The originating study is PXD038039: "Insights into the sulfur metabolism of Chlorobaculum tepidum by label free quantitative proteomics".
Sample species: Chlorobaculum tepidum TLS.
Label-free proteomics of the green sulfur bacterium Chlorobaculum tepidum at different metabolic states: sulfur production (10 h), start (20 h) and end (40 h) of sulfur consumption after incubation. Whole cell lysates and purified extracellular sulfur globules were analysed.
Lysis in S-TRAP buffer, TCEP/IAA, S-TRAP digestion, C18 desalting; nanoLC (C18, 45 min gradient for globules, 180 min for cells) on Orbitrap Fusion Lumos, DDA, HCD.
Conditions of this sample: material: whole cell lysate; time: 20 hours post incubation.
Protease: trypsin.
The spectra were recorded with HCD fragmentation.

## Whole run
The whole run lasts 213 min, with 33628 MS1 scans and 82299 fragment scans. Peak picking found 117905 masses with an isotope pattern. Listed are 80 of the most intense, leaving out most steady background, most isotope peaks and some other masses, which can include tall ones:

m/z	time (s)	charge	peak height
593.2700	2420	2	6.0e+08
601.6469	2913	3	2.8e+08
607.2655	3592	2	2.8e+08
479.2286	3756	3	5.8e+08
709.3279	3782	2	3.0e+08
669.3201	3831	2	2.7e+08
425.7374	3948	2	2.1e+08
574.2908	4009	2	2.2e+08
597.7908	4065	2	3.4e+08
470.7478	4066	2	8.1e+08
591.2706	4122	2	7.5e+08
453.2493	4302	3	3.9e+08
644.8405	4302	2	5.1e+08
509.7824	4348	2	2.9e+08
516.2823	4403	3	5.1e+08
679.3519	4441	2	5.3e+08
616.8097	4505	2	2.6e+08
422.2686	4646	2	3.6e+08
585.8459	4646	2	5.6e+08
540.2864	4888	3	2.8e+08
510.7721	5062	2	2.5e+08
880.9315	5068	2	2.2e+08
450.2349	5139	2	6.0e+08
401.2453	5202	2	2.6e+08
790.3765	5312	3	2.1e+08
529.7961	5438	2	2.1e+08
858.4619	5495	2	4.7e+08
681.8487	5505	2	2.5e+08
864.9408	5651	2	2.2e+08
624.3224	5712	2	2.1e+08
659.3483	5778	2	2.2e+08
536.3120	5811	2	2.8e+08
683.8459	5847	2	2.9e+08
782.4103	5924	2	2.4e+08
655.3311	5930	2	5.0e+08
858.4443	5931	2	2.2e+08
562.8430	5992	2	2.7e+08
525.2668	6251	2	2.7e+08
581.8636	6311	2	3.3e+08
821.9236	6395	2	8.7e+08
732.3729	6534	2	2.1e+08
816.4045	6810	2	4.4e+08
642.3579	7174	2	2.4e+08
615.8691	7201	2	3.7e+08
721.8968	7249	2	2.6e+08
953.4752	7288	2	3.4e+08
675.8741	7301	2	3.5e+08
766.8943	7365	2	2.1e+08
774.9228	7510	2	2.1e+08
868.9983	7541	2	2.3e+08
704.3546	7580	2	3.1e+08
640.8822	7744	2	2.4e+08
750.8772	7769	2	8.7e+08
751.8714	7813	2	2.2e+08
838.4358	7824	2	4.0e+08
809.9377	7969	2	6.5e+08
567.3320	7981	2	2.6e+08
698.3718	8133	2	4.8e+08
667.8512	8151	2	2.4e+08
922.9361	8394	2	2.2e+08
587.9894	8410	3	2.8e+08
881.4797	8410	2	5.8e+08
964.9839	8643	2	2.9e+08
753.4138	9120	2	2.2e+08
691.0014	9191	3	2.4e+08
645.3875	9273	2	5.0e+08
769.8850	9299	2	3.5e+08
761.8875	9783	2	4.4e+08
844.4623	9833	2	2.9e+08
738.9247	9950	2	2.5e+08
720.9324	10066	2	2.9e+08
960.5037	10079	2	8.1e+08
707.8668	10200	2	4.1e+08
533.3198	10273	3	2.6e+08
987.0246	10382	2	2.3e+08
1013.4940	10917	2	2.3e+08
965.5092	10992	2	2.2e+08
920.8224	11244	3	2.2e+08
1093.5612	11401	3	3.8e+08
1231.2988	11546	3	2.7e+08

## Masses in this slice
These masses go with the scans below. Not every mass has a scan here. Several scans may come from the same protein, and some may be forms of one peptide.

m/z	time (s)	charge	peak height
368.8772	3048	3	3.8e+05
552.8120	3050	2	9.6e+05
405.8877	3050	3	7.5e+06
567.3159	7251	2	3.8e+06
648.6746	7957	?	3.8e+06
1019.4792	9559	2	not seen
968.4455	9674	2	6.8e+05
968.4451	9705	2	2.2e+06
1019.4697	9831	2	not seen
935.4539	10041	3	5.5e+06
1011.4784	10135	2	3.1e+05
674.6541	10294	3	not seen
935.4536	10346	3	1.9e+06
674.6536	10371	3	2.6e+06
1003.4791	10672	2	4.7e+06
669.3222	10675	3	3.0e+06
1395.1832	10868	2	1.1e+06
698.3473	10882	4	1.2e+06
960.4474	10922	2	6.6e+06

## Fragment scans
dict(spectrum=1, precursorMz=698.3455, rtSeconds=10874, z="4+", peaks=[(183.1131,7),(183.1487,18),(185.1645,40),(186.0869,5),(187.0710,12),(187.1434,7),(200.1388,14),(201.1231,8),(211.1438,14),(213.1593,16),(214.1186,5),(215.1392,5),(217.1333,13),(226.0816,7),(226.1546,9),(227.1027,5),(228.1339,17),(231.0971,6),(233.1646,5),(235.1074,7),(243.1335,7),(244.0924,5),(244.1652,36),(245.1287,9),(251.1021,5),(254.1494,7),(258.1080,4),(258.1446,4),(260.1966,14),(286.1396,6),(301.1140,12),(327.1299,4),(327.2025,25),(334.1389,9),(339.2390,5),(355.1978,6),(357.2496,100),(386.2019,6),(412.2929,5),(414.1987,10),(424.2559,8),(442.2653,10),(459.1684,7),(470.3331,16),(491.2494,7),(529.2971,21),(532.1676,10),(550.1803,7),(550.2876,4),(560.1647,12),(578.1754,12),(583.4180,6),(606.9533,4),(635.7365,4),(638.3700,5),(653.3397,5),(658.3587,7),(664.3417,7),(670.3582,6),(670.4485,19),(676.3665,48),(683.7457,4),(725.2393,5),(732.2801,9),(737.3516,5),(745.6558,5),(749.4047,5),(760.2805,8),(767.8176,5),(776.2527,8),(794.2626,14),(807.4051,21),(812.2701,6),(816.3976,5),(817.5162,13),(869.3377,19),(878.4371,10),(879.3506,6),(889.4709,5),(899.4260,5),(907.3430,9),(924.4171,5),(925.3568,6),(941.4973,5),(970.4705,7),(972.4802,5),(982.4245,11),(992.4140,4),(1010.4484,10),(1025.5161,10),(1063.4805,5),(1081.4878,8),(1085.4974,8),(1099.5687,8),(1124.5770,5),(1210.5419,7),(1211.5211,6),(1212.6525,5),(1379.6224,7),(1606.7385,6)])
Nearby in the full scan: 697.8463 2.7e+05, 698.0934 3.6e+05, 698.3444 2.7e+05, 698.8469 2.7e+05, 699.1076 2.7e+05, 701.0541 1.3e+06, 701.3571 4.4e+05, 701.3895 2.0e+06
Top candidate: VINLEDGKWSLTEFADYMFSPTPK with an M+2 precursor
How sure: 90%
Competing matches: none
From: Bacteriochlorophyllide d C-20 methyltransferase (bchU, Q8KGE0)
Ions assigned:
* 185.1645 = a2
* 213.1593 = b2
* 226.1546 = y2-H2O
* 244.1652 = y2
* 286.1396 = internal SPT
* 327.2025 = b3
* 334.1389 = internal FAD
* 424.2559 = y4-H2O
* 442.2653 = y4
* 491.2494 = internal LTEF
* 529.2971 = y5
* 658.3587 = y6-H2O
* 676.3665 = y6
* 807.4051 = y7
* 970.4705 = y8
* 1085.4974 = y9
* 1124.5770 = b10-H2O

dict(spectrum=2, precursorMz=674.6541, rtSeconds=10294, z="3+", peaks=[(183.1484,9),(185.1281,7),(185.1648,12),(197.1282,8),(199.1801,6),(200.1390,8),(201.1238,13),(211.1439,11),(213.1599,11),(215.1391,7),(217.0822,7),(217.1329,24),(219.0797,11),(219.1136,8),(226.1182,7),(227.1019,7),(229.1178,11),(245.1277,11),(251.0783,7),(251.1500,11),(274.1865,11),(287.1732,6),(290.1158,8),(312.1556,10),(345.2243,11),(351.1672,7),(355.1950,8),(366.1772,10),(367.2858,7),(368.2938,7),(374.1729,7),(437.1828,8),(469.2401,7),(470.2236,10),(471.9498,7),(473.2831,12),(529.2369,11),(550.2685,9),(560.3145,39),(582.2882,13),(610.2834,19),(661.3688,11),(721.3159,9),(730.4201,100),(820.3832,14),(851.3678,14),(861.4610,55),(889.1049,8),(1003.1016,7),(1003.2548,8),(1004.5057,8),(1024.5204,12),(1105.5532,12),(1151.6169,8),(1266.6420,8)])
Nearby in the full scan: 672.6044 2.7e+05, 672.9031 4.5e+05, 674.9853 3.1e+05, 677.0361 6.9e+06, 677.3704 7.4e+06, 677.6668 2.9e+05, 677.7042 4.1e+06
Top candidate: AM(ox)AFLADDFYMGLSQAVR
How sure: 99%
Competing matches: none
From: Bacteriochlorophyllide d C-20 methyltransferase (bchU, Q8KGE0)
Ions assigned:
* 185.1281 = internal LA
* 201.1238 = internal LS
* 219.0797 = b2
* 219.1136 = internal AF
* 226.1182 = b3-CH4SO
* 274.1865 = y2
* 290.1158 = b3
* 345.2243 = y3
* 437.1828 = b4
* 473.2831 = y4
* 550.2685 = b5
* 560.3145 = y5
* 730.4201 = y7
* 851.3678 = b8
* 861.4610 = y8
* 1024.5204 = y9

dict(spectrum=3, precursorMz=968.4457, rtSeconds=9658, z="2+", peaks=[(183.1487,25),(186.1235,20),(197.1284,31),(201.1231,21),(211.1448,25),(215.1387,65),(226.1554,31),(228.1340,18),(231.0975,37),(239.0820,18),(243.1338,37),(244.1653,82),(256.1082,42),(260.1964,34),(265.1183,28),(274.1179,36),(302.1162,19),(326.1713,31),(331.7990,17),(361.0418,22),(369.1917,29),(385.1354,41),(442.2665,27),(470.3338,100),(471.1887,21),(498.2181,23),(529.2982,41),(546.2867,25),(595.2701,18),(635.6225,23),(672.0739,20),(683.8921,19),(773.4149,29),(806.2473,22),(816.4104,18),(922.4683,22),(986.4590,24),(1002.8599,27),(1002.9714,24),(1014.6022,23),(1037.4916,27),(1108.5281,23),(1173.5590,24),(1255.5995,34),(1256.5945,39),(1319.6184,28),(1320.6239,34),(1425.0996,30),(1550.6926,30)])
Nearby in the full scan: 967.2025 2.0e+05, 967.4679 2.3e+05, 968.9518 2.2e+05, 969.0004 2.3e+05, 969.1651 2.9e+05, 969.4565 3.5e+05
Top candidate: WSLTEFADYM(ox)FSPTPK
How sure: 90%
Competing matches: none
From: Bacteriochlorophyllide d C-20 methyltransferase (bchU, Q8KGE0)
Ions assigned:
* 226.1554 = y2-H2O
* 244.1653 = y2
* 256.1082 = b2-H2O
* 274.1179 = b2
* 369.1917 = b3-H2O
* 442.2665 = y4
* 529.2982 = y5
* 922.4683 = y8-CH4SO
* 986.4590 = y8
* 1037.4916 = y9-CH4SO
* 1108.5281 = y10-CH4SO
* 1255.5995 = y11-CH4SO
* 1256.5945 = y11-CH4SO iso1

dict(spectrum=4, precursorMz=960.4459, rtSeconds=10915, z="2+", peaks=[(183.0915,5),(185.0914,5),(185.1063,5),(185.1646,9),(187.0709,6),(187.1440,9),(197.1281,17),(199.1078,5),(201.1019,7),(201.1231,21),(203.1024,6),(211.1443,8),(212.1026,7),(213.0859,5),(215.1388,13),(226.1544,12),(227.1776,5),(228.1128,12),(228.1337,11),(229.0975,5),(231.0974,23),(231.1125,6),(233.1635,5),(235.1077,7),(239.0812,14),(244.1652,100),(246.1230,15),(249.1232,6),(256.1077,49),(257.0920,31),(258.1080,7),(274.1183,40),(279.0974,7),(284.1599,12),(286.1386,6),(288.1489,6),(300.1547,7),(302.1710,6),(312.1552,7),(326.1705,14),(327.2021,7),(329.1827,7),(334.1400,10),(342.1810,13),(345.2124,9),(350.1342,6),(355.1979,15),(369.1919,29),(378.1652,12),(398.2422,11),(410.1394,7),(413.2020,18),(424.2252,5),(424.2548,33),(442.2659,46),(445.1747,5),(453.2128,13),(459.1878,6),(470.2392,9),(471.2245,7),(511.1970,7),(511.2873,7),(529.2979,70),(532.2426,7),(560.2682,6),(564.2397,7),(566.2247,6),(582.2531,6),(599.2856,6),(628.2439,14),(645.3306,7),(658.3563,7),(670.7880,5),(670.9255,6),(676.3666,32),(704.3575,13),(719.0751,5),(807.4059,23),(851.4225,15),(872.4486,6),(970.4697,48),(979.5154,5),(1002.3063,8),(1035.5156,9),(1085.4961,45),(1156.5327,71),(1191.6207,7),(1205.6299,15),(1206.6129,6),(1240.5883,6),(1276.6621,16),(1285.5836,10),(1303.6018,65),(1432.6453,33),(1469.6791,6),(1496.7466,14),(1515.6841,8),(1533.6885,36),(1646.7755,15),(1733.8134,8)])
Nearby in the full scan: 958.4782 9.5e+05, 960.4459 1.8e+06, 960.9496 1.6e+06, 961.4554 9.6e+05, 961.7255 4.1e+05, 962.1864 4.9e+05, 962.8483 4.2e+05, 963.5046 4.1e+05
Compared with scan 3, the neutral mass is about 16.00 Da lighter. Recurring here: scan 3's b2, y2, y4 and y5. Moved by the same mass: scan 3's y8 to 970.4697.
Top candidate: WSLTEFADYMFSPTPK
How sure: 99%
Competing matches: none
From: Bacteriochlorophyllide d C-20 methyltransferase (bchU, Q8KGE0)
Ions assigned:
* 185.0914 = internal SP
* 187.0709 = internal AD
* 187.1440 = internal LT-CO
* 197.1281 = internal LT-H2O
* 199.1078 = internal PT
* 201.1231 = internal SL
* 203.1024 = internal TE-CO
* 213.0859 = internal TE-H2O
* 215.1388 = internal LT
* 226.1544 = y2-H2O
* 231.0974 = internal TE
* 235.1077 = internal FS
* 244.1652 = y2
* 246.1230 = a2
* 256.1077 = b2-H2O
* 274.1183 = b2
* 279.0974 = internal DY
* 284.1599 = internal SLT-H2O
* 286.1386 = internal SPT
* 302.1710 = internal SLT
* 327.2021 = y3-H2O
* 334.1400 = internal FAD
* 345.2124 = y3
* 350.1342 = internal ADY
* 369.1919 = b3-H2O
* 378.1652 = internal TEF
* 410.1394 = internal DYM
* 424.2548 = y4-H2O
* 442.2659 = y4
* 470.2392 = b4-H2O
* 511.2873 = y5-H2O
* 529.2979 = y5
* 599.2856 = b5-H2O
* 658.3563 = y6-H2O
* 676.3666 = y6
* 807.4059 = y7
* 970.4697 = y8
* 1085.4961 = y9
* 1156.5327 = y10
* 1285.5836 = y11-H2O
* 1303.6018 = y11
* 1432.6453 = y12
* 1515.6841 = y13-H2O
* 1533.6885 = y13
* 1646.7755 = y14
* 1733.8134 = y15

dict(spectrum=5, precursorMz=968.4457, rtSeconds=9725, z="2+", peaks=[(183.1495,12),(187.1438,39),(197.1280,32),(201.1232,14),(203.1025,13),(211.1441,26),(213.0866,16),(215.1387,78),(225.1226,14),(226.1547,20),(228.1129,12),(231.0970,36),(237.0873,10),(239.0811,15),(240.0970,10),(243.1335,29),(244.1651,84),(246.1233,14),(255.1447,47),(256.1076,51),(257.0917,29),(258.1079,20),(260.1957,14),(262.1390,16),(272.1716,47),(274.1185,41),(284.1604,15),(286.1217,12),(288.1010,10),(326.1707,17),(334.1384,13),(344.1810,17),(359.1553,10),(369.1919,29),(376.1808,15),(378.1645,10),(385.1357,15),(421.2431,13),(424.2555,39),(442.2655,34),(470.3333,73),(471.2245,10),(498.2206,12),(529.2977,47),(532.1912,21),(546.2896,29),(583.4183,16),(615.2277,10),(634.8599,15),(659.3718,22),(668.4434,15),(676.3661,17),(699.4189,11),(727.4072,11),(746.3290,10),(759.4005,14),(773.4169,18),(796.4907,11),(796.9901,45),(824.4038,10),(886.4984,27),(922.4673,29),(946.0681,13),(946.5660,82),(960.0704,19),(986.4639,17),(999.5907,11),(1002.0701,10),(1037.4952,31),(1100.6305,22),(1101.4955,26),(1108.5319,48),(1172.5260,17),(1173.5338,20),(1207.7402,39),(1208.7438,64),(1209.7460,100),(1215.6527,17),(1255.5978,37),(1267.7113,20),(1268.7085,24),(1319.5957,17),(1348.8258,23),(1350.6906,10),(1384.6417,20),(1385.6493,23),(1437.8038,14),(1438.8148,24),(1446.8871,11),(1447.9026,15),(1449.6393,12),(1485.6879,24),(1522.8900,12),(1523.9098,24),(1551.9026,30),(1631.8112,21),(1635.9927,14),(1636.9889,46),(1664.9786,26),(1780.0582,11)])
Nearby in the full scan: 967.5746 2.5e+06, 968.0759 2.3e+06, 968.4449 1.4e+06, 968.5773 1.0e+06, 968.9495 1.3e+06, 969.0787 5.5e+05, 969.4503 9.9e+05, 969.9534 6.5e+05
The same precursor as scan 3. Recurring here: that scan's b2, y2, y4, y5 and y8.
Top candidate: WSLTEFADYM(ox)FSPTPK
How sure: 99%
Competing matches: none
From: Bacteriochlorophyllide d C-20 methyltransferase (bchU, Q8KGE0)
Ions assigned:
* 226.1547 = y2-H2O
* 244.1651 = y2
* 246.1233 = a2
* 256.1076 = b2-H2O
* 274.1185 = b2
* 369.1919 = b3-H2O
* 424.2555 = y4-H2O
* 442.2655 = y4
* 529.2977 = y5
* 676.3661 = y6
* 759.4005 = y7-CH4SO
* 922.4673 = y8-CH4SO
* 986.4639 = y8
* 1037.4952 = y9-CH4SO
* 1101.4955 = y9
* 1108.5319 = y10-CH4SO
* 1172.5260 = y10
* 1173.5338 = y10 iso1
* 1255.5978 = y11-CH4SO
* 1319.5957 = y11
* 1384.6417 = y12-CH4SO
* 1385.6493 = y12-CH4SO iso1
* 1485.6879 = y13-CH4SO
Probably mixed in: ASM(ox)PGMMDTILNLGLNDK (2+), giving y2 262.1390, y3 376.1808, y5 546.2896, y6 659.3718, y7 773.4169, y8 886.4984, y10 1100.6305, y11 1215.6527, y15 1631.8112

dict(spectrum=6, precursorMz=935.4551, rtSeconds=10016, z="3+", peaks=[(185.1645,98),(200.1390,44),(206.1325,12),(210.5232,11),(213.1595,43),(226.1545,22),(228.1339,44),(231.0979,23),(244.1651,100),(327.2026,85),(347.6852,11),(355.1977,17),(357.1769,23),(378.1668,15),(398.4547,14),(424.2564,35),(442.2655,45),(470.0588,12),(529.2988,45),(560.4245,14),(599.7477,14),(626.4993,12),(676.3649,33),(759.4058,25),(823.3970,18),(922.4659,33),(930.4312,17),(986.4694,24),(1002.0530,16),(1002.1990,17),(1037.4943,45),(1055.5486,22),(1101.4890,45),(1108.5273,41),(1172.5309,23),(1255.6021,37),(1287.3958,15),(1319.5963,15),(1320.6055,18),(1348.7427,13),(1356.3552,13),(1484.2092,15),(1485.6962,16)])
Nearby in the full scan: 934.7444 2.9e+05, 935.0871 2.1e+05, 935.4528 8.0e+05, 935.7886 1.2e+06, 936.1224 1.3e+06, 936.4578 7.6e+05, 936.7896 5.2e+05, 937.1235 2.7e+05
Compared with scan 3, the neutral mass is about 868.47 Da heavier. Shared peaks include that scan's y2, y4, y5 and y8.
Top candidate: VINLEDGKWSLTEFADYM(ox)FSPTPK
How sure: 99%
Competing matches: none
From: Bacteriochlorophyllide d C-20 methyltransferase (bchU, Q8KGE0)
Ions assigned:
* 185.1645 = a2
* 200.1390 = internal IN-CO
* 213.1595 = b2
* 226.1545 = y2-H2O
* 228.1339 = internal IN
* 231.0979 = internal TE
* 244.1651 = y2
* 327.2026 = b3
* 357.1769 = internal NLE
* 378.1668 = internal TEF
* 424.2564 = y4-H2O
* 442.2655 = y4
* 529.2988 = y5
* 676.3649 = y6
* 759.4058 = y7-CH4SO
* 823.3970 = y7
* 922.4659 = y8-CH4SO
* 986.4694 = y8
* 1037.4943 = y9-CH4SO
* 1055.5486 = b9
* 1101.4890 = y9
* 1108.5273 = y10-CH4SO
* 1172.5309 = y10
* 1255.6021 = y11-CH4SO
* 1319.5963 = y11
* 1320.6055 = b23-H2O++
* 1485.6962 = y13-CH4SO

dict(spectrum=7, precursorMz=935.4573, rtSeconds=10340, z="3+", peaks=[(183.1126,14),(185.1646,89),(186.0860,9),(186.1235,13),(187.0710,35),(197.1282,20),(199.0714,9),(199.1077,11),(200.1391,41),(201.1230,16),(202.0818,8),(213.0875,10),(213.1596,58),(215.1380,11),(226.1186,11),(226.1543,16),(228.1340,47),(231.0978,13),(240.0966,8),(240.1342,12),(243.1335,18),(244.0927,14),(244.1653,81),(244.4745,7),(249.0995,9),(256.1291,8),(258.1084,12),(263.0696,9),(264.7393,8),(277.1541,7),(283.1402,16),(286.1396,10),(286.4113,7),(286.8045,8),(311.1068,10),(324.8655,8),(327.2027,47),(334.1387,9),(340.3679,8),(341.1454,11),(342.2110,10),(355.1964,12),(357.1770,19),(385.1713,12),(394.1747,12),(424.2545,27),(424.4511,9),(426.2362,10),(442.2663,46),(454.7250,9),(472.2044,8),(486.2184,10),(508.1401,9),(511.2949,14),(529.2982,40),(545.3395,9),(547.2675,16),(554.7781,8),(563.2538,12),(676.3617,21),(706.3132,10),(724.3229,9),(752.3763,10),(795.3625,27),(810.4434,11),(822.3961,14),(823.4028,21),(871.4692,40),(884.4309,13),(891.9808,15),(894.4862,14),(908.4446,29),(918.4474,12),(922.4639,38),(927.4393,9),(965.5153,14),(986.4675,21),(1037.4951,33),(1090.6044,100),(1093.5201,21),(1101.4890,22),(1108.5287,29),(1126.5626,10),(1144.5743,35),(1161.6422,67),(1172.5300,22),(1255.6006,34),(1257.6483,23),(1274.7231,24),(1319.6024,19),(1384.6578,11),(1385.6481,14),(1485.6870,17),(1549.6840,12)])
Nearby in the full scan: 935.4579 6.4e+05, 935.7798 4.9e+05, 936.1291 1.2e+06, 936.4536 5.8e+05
The same precursor as scan 6, but 5 min later. Recurring here: scan 6's y4, y5, y6, y7, y8, y9, y10 and y11.
Top candidate: VINLEDGKWSLTEFADYM(ox)FSPTPK
How sure: 99%
Competing matches: none
From: Bacteriochlorophyllide d C-20 methyltransferase (bchU, Q8KGE0)
Ions assigned:
* 185.1646 = a2
* 213.1596 = b2
* 226.1543 = y2-H2O
* 244.1653 = y2
* 286.1396 = internal SPT
* 327.2027 = b3
* 334.1387 = internal FAD
* 357.1770 = internal NLE
* 424.2545 = y4-H2O
* 426.2362 = b8-H2O++
* 442.2663 = y4
* 472.2044 = internal NLED
* 529.2982 = y5
* 676.3617 = y6
* 823.4028 = y7
* 922.4639 = y8-CH4SO
* 986.4675 = y8
* 1037.4951 = y9-CH4SO
* 1101.4890 = y9
* 1108.5287 = y10-CH4SO
* 1172.5300 = y10
* 1255.6006 = y11-CH4SO
* 1319.6024 = y11
* 1485.6870 = y13-CH4SO
* 1549.6840 = y13
Probably mixed in: GEADQDM(ox)LFLSNGHIAPVWYSVLAR (3+), giving b2 187.0710, b3 258.1084, y5 545.3395, y7 894.4862, y9 1090.6044, y10 1161.6422, y11 1274.7231

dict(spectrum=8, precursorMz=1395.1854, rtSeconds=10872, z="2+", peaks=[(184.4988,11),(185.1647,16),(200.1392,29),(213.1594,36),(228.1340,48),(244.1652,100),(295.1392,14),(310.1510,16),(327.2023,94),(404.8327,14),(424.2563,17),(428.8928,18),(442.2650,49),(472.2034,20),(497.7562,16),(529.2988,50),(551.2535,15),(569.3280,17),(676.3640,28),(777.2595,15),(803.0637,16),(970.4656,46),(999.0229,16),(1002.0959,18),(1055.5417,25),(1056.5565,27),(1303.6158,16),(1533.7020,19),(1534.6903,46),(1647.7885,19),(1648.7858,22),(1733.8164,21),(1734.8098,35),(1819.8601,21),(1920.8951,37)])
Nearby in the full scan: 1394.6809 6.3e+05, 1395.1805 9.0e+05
Top candidate: VINLEDGKWSLTEFADYMFSPTPK with an M+1 precursor
How sure: 90%
Competing matches: none
From: Bacteriochlorophyllide d C-20 methyltransferase (bchU, Q8KGE0)
Ions assigned:
* 185.1647 = a2
* 200.1392 = internal IN-CO
* 213.1594 = b2
* 228.1340 = internal IN
* 244.1652 = y2
* 327.2023 = b3
* 424.2563 = y4-H2O
* 442.2650 = y4
* 472.2034 = internal NLED
* 529.2988 = y5
* 569.3280 = b5
* 676.3640 = y6
* 970.4656 = y8
* 1055.5417 = b9
* 1303.6158 = y11
* 1533.7020 = y13
* 1733.8164 = y15
* 1734.8098 = y15 iso1

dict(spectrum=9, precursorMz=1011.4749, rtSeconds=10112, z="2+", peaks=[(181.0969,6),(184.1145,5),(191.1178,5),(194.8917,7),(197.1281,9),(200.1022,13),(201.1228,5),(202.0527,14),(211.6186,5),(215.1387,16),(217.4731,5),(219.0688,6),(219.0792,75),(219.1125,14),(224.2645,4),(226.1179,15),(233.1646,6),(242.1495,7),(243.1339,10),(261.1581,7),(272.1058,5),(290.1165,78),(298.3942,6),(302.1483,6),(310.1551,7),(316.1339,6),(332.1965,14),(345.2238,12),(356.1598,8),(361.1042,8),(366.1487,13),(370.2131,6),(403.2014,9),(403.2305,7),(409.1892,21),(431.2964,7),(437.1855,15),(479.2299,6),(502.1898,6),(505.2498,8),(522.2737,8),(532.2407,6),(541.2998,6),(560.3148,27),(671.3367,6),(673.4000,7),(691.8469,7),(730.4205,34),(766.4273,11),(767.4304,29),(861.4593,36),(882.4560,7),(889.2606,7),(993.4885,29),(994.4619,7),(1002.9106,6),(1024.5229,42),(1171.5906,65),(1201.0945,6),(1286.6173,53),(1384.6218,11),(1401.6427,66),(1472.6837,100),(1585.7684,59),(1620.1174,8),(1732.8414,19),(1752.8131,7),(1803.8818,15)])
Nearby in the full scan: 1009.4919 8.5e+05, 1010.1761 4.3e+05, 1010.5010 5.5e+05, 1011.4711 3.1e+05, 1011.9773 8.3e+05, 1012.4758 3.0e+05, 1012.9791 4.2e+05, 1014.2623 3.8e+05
The same neutral mass as scan 2, in a different charge state, but 3 min earlier. The peaks in common include scan 2's b2, b3, b4, y3, y5, y7, y8 and y9.
Top candidate: AM(ox)AFLADDFYMGLSQAVR
How sure: 99%
Competing matches: none
From: Bacteriochlorophyllide d C-20 methyltransferase (bchU, Q8KGE0)
Ions assigned:
* 191.1178 = internal AF-CO
* 200.1022 = internal QA
* 201.1228 = internal LS
* 219.0792 = b2
* 219.1125 = internal AF
* 226.1179 = b3-CH4SO
* 233.1646 = internal FL-CO
* 261.1581 = internal FL
* 272.1058 = b3-H2O
* 290.1165 = b3
* 332.1965 = internal AFL
* 345.2238 = y3
* 366.1487 = internal M(ox)AF
* 403.2305 = internal AFLA
* 409.1892 = a4
* 437.1855 = b4
* 479.2299 = internal M(ox)AFL
* 560.3148 = y5
* 673.4000 = y6
* 730.4205 = y7
* 861.4593 = y8
* 1024.5229 = y9
* 1171.5906 = y10
* 1286.6173 = y11
* 1384.6218 = y12-NH3
* 1401.6427 = y12
* 1472.6837 = y13
* 1585.7684 = y14
* 1732.8414 = y15
* 1803.8818 = y16

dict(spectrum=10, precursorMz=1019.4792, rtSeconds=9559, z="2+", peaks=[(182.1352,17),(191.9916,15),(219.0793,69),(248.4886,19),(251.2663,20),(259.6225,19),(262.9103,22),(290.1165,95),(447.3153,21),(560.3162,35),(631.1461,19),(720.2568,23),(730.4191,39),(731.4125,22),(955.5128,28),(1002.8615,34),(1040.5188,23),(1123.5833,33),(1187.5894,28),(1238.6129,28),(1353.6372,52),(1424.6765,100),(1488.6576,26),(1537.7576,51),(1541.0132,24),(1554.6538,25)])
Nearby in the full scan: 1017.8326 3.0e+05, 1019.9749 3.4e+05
Relative to scan 2, this peptide measures about 16.00 Da heavier. Shared peaks include that scan's b2, b3, y5 and y7. Shifted by that mass: that scan's y9 to 1040.5188.
Top candidate: AM(ox)AFLADDFYM(ox)GLSQAVR
How sure: 90%
Competing matches: none
From: Bacteriochlorophyllide d C-20 methyltransferase (bchU, Q8KGE0)
Ions assigned:
* 219.0793 = b2
* 290.1165 = b3
* 560.3162 = y5
* 730.4191 = y7
* 1040.5188 = y9
* 1123.5833 = y10-CH4SO
* 1187.5894 = y10
* 1238.6129 = y11-CH4SO
* 1353.6372 = y12-CH4SO
* 1424.6765 = y13-CH4SO
* 1537.7576 = y14-CH4SO

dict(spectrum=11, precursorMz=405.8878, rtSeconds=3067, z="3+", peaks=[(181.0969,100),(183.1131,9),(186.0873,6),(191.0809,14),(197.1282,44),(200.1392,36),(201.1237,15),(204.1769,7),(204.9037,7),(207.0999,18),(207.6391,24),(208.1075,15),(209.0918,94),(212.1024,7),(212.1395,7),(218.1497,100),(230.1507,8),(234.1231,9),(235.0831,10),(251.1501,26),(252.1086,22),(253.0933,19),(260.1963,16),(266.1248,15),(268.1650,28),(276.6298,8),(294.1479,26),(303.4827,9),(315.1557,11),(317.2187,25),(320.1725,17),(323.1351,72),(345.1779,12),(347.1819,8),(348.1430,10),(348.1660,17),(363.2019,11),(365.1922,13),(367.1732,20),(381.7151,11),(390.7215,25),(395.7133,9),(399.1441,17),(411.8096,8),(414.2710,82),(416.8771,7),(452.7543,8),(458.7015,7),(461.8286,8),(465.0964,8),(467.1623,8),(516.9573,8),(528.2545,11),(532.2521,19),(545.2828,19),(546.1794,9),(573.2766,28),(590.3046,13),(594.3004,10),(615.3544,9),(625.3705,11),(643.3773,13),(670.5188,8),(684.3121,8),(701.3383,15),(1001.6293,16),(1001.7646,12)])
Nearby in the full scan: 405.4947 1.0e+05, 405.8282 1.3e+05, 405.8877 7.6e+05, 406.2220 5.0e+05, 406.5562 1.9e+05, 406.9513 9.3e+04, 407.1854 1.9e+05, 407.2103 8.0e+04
Top candidate: (pyro)-EPNLHQTPVAK
How sure: 75%
Competing matches: none
From: Bacteriochlorophyllide d C-20 methyltransferase (bchU, Q8KGE0), if the peptide is right
Ions assigned:
* 181.0969 = a2
* 191.0809 = b2-H2O
* 197.1282 = internal PV
* 200.1392 = y2-H2O
* 201.1237 = y2-NH3
* 207.6391 = y4++
* 209.0918 = b2
* 212.1024 = internal PN
* 218.1497 = y2
* 251.1501 = internal LH
* 266.1248 = internal HQ
* 268.1650 = internal PVA
* 317.2187 = y3
* 323.1351 = b3
* 365.1922 = internal NLH
* 367.1732 = internal HQT
* 381.7151 = y7-H2O++
* 390.7215 = y7++
* 414.2710 = y4
* 545.2828 = a5
* 573.2766 = b5
* 590.3046 = internal PNLHQ
* 625.3705 = y6-H2O
* 643.3773 = y6
* 684.3121 = b6-NH3
* 701.3383 = b6

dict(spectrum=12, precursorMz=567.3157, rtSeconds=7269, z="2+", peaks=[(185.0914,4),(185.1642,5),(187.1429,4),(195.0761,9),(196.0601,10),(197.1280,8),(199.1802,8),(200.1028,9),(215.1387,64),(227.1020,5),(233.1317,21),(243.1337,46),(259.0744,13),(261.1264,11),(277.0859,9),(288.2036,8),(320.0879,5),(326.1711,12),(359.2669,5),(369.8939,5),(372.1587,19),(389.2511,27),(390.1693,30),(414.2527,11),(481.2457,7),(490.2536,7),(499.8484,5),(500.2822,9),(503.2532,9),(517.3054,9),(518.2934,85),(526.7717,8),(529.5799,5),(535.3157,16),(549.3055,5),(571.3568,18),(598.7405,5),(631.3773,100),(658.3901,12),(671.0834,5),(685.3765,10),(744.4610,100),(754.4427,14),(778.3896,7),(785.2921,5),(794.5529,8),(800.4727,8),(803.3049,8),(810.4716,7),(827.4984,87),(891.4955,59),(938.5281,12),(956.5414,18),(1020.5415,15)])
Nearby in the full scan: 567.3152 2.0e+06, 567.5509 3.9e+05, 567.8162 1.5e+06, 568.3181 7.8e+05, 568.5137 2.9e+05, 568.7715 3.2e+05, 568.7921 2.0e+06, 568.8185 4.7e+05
Top candidate: LEM(ox)LLETLR
How sure: 99%
Competing matches: none
From: Bacteriochlorophyllide d C-20 methyltransferase (bchU, Q8KGE0)
Ions assigned:
* 215.1387 = a2
* 233.1317 = internal M(ox)L-CO
* 243.1337 = b2
* 259.0744 = internal EM(ox)-H2O
* 261.1264 = internal M(ox)L
* 277.0859 = internal EM(ox)
* 288.2036 = y2
* 326.1711 = b3-CH4SO
* 372.1587 = b3-H2O
* 389.2511 = y3
* 390.1693 = b3
* 500.2822 = y4-H2O
* 503.2532 = b4
* 518.2934 = y4
* 535.3157 = p-CH4SO++
* 631.3773 = y5
* 744.4610 = y6
* 827.4984 = y7-CH4SO
* 891.4955 = y7
* 956.5414 = y8-CH4SO
* 1020.5415 = y8

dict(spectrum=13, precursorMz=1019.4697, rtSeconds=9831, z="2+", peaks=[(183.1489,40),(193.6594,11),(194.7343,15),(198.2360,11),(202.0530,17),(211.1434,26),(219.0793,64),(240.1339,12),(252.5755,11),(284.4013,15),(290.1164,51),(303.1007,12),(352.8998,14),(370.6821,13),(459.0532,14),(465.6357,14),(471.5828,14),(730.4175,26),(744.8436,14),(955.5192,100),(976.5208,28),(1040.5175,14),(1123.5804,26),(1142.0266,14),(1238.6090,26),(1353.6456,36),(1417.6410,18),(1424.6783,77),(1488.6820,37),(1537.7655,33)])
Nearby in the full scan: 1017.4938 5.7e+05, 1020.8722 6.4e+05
Same precursor as scan 10, but 5 min later. Recurring here: scan 10's b2, b3, y7 and y9.
Top candidate: AM(ox)AFLADDFYM(ox)GLSQAVR
How sure: 90%
Competing matches: none
From: Bacteriochlorophyllide d C-20 methyltransferase (bchU, Q8KGE0)
Ions assigned:
* 219.0793 = b2
* 290.1164 = b3
* 730.4175 = y7
* 744.8436 = y13++
* 976.5208 = y9-CH4SO
* 1040.5175 = y9
* 1123.5804 = y10-CH4SO
* 1238.6090 = y11-CH4SO
* 1353.6456 = y12-CH4SO
* 1417.6410 = y12
* 1424.6783 = y13-CH4SO
* 1488.6820 = y13
* 1537.7655 = y14-CH4SO

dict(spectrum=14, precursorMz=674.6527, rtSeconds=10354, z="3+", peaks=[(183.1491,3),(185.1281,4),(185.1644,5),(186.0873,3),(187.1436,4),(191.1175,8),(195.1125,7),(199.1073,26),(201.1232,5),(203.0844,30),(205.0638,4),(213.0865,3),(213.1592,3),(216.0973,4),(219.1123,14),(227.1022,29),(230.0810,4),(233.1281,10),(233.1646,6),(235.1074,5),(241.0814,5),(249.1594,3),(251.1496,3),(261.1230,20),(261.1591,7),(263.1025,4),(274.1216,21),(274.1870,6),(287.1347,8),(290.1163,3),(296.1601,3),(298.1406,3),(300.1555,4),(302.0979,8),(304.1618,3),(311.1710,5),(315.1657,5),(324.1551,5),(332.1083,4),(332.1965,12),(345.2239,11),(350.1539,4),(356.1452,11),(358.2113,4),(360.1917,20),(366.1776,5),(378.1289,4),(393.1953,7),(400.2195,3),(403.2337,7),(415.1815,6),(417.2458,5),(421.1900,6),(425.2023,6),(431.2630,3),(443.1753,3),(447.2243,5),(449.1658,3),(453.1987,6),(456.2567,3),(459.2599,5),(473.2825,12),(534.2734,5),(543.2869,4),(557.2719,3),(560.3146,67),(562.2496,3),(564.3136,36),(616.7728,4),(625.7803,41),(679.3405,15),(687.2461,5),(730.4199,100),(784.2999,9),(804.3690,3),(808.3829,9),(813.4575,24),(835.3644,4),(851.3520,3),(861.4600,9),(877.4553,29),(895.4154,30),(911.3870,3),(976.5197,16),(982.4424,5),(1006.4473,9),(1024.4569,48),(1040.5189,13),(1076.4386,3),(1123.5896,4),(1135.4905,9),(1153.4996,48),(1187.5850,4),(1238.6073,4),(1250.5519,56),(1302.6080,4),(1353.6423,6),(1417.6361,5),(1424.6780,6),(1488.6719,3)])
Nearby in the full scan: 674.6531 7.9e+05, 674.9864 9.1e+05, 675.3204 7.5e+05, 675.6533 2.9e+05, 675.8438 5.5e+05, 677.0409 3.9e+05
Same neutral mass as scan 9, in a different charge state, but 4 min later. A modification may sit on another residue here, which would move the fragments between the two sites. Shared peaks include scan 9's y3, y5 and y7.
Top candidate: AMAFLADDFYM(ox)GLSQAVR
How sure: 99%
Competing matches: none
From: Bacteriochlorophyllide d C-20 methyltransferase (bchU, Q8KGE0)
Ions assigned:
* 203.0844 = b2
* 274.1216 = b3
* 274.1870 = y2
* 287.1347 = internal SQA
* 300.1555 = internal LAD
* 302.0979 = internal ADD
* 332.1965 = internal AFL
* 345.2239 = y3
* 350.1539 = internal MAF
* 378.1289 = internal DDF
* 393.1953 = a4
* 400.2195 = internal LSQA
* 403.2337 = internal AFLA
* 415.1815 = internal LADD
* 421.1900 = b4
* 447.2243 = internal FLAD
* 449.1658 = internal ADDF
* 456.2567 = y4-NH3
* 473.2825 = y4
* 534.2734 = b5
* 543.2869 = y5-NH3
* 560.3146 = y5
* 730.4199 = y7
* 813.4575 = y8-CH4SO
* 835.3644 = b8
* 877.4553 = y8
* 976.5197 = y9-CH4SO
* 1040.5189 = y9
* 1123.5896 = y10-CH4SO
* 1187.5850 = y10
* 1238.6073 = y11-CH4SO
* 1302.6080 = y11
* 1353.6423 = y12-CH4SO
* 1417.6361 = y12
* 1424.6780 = y13-CH4SO
* 1488.6719 = y13

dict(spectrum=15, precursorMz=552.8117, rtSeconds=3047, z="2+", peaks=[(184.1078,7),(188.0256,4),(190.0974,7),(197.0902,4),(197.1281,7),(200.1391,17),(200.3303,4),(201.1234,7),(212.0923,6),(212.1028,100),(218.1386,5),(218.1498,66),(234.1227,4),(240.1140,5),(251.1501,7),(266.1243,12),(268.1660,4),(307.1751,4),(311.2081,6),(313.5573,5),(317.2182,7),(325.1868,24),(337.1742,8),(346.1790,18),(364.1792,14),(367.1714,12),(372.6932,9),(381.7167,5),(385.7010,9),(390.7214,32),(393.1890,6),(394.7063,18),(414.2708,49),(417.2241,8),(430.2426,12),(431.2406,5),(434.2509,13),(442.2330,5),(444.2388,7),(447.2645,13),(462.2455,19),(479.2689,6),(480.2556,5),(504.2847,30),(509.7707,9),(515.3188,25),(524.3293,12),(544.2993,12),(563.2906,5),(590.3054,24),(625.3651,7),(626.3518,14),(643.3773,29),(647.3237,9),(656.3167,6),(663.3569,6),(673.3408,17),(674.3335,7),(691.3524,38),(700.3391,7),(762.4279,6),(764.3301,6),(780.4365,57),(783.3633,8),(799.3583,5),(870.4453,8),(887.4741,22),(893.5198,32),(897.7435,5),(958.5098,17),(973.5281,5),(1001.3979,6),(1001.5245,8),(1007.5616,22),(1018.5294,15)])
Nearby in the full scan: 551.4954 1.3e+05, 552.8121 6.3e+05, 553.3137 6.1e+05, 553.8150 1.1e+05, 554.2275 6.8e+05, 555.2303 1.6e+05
Top candidate: PNLHQTPVAK
How sure: 99%
Competing matches: none
From: Bacteriochlorophyllide d C-20 methyltransferase (bchU, Q8KGE0)
Ions assigned:
* 184.1078 = a2
* 197.1281 = internal PV
* 200.1391 = y2-H2O
* 201.1234 = y2-NH3
* 212.1028 = b2
* 218.1498 = y2
* 251.1501 = internal LH
* 266.1243 = internal HQ
* 268.1660 = internal PVA
* 307.1751 = b3-H2O
* 317.2182 = y3
* 325.1868 = b3
* 337.1742 = b6-H2O++
* 346.1790 = b6++
* 367.1714 = internal HQT
* 381.7167 = y7-H2O++
* 385.7010 = b7-H2O++
* 390.7214 = y7++
* 394.7063 = b7++
* 414.2708 = y4
* 434.2509 = a4
* 444.2388 = b8++
* 447.2645 = y8++
* 462.2455 = b4
* 480.2556 = internal LHQT
* 504.2847 = y9++
* 515.3188 = y5
* 544.2993 = p-NH3++
* 590.3054 = b5
* 625.3651 = y6-H2O
* 626.3518 = y6-NH3
* 643.3773 = y6
* 663.3569 = a6
* 673.3408 = b6-H2O
* 691.3524 = b6
* 762.4279 = y7-H2O
* 780.4365 = y7
* 870.4453 = b8-NH3
* 887.4741 = b8
* 893.5198 = y8
* 958.5098 = b9
* 1007.5616 = y9

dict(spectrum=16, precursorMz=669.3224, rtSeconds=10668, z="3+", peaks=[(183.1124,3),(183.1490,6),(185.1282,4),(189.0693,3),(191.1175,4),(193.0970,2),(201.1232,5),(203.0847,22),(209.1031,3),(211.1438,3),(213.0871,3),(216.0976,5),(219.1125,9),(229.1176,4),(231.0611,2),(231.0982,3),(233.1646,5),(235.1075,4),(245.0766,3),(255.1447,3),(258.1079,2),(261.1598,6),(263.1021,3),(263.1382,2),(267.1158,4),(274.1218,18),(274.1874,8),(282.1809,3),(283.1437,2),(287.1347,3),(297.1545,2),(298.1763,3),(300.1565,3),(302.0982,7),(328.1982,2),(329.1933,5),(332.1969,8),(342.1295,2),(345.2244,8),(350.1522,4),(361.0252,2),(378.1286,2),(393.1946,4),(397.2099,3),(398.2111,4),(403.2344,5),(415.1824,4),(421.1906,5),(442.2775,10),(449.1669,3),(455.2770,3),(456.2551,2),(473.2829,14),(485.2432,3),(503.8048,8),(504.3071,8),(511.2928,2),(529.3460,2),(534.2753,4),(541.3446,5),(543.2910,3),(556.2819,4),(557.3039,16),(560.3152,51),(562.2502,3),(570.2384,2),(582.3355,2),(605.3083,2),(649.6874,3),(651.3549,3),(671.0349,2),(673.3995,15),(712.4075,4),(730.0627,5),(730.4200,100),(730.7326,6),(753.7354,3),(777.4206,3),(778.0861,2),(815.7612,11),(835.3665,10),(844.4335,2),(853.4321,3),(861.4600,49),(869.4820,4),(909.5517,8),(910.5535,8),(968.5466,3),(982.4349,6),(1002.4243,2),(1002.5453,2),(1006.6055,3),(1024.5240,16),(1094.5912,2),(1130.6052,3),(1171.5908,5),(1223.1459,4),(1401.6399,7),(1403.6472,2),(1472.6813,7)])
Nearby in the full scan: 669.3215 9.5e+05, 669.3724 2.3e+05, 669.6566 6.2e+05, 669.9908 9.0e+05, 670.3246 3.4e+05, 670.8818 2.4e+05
Compared with scan 9, the neutral mass is about 15.99 Da lighter. Shared peaks include that scan's y5, y6, y7, y8, y9, y10, y12 and y13. Moved by the same mass: that scan's b2 to 203.0847, b3 to 274.1218, b4 to 421.1906.
Top candidate: AMAFLADDFYMGLSQAVR
How sure: 99%
Competing matches: none
From: Bacteriochlorophyllide d C-20 methyltransferase (bchU, Q8KGE0)
Ions assigned:
* 183.1124 = internal LS-H2O
* 185.1282 = internal LA
* 189.0693 = internal MG
* 191.1175 = internal AF-CO
* 201.1232 = internal LS
* 203.0847 = b2
* 216.0976 = internal SQ
* 219.1125 = internal AF
* 231.0611 = internal DD
* 233.1646 = internal FL-CO
* 235.1075 = internal DF-CO
* 261.1598 = internal FL
* 263.1021 = internal DF
* 274.1218 = b3
* 274.1874 = y2
* 287.1347 = internal SQA
* 300.1565 = internal LAD
* 302.0982 = internal ADD
* 328.1982 = y3-NH3
* 332.1969 = internal AFL
* 345.2244 = y3
* 350.1522 = internal MAF
* 378.1286 = internal DDF
* 393.1946 = a4
* 403.2344 = internal AFLA
* 415.1824 = internal LADD
* 421.1906 = b4
* 449.1669 = internal ADDF
* 456.2551 = y4-NH3
* 473.2829 = y4
* 534.2753 = b5
* 543.2910 = y5-NH3
* 560.3152 = y5
* 605.3083 = b6
* 673.3995 = y6
* 712.4075 = y7-H2O
* 730.4200 = y7
* 835.3665 = b8
* 844.4335 = y8-NH3
* 861.4600 = y8
* 982.4349 = b9
* 1024.5240 = y9
* 1171.5908 = y10
* 1401.6399 = y12
* 1472.6813 = y13

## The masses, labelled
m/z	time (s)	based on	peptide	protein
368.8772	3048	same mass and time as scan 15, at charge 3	PNLHQTPVAK	bchU
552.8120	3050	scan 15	PNLHQTPVAK	bchU
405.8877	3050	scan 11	(pyro)-EPNLHQTPVAK (uncertain)	bchU, if the peptide is right
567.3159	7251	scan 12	LEM(ox)LLETLR	bchU
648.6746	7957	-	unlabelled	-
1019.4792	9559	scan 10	AM(ox)AFLADDFYM(ox)GLSQAVR	bchU
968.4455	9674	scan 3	WSLTEFADYM(ox)FSPTPK	bchU
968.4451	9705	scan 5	WSLTEFADYM(ox)FSPTPK	bchU
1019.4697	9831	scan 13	AM(ox)AFLADDFYM(ox)GLSQAVR	bchU
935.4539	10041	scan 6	VINLEDGKWSLTEFADYM(ox)FSPTPK	bchU
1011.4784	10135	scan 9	AM(ox)AFLADDFYMGLSQAVR	bchU
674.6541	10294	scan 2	AM(ox)AFLADDFYMGLSQAVR	bchU
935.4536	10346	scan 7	VINLEDGKWSLTEFADYM(ox)FSPTPK	bchU
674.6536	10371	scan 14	AMAFLADDFYM(ox)GLSQAVR	bchU
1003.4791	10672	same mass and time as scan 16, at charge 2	AMAFLADDFYMGLSQAVR	bchU
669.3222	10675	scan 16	AMAFLADDFYMGLSQAVR	bchU
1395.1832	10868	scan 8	VINLEDGKWSLTEFADYMFSPTPK with an M+1 precursor	bchU
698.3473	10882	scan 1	VINLEDGKWSLTEFADYMFSPTPK with an M+2 precursor	bchU
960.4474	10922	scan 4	WSLTEFADYMFSPTPK	bchU

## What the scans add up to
- Scans 1, 2, 3, 4, 5, 6, 7, 8, 9, 10, 12, 13, 14, 15 and 16: 5 peptides of Bacteriochlorophyllide d C-20 methyltransferase (bchU, Q8KGE0). These scans cover residues 60-68, 72-95 and 97-124 of its 338 residues. Scan 11 may belong here too.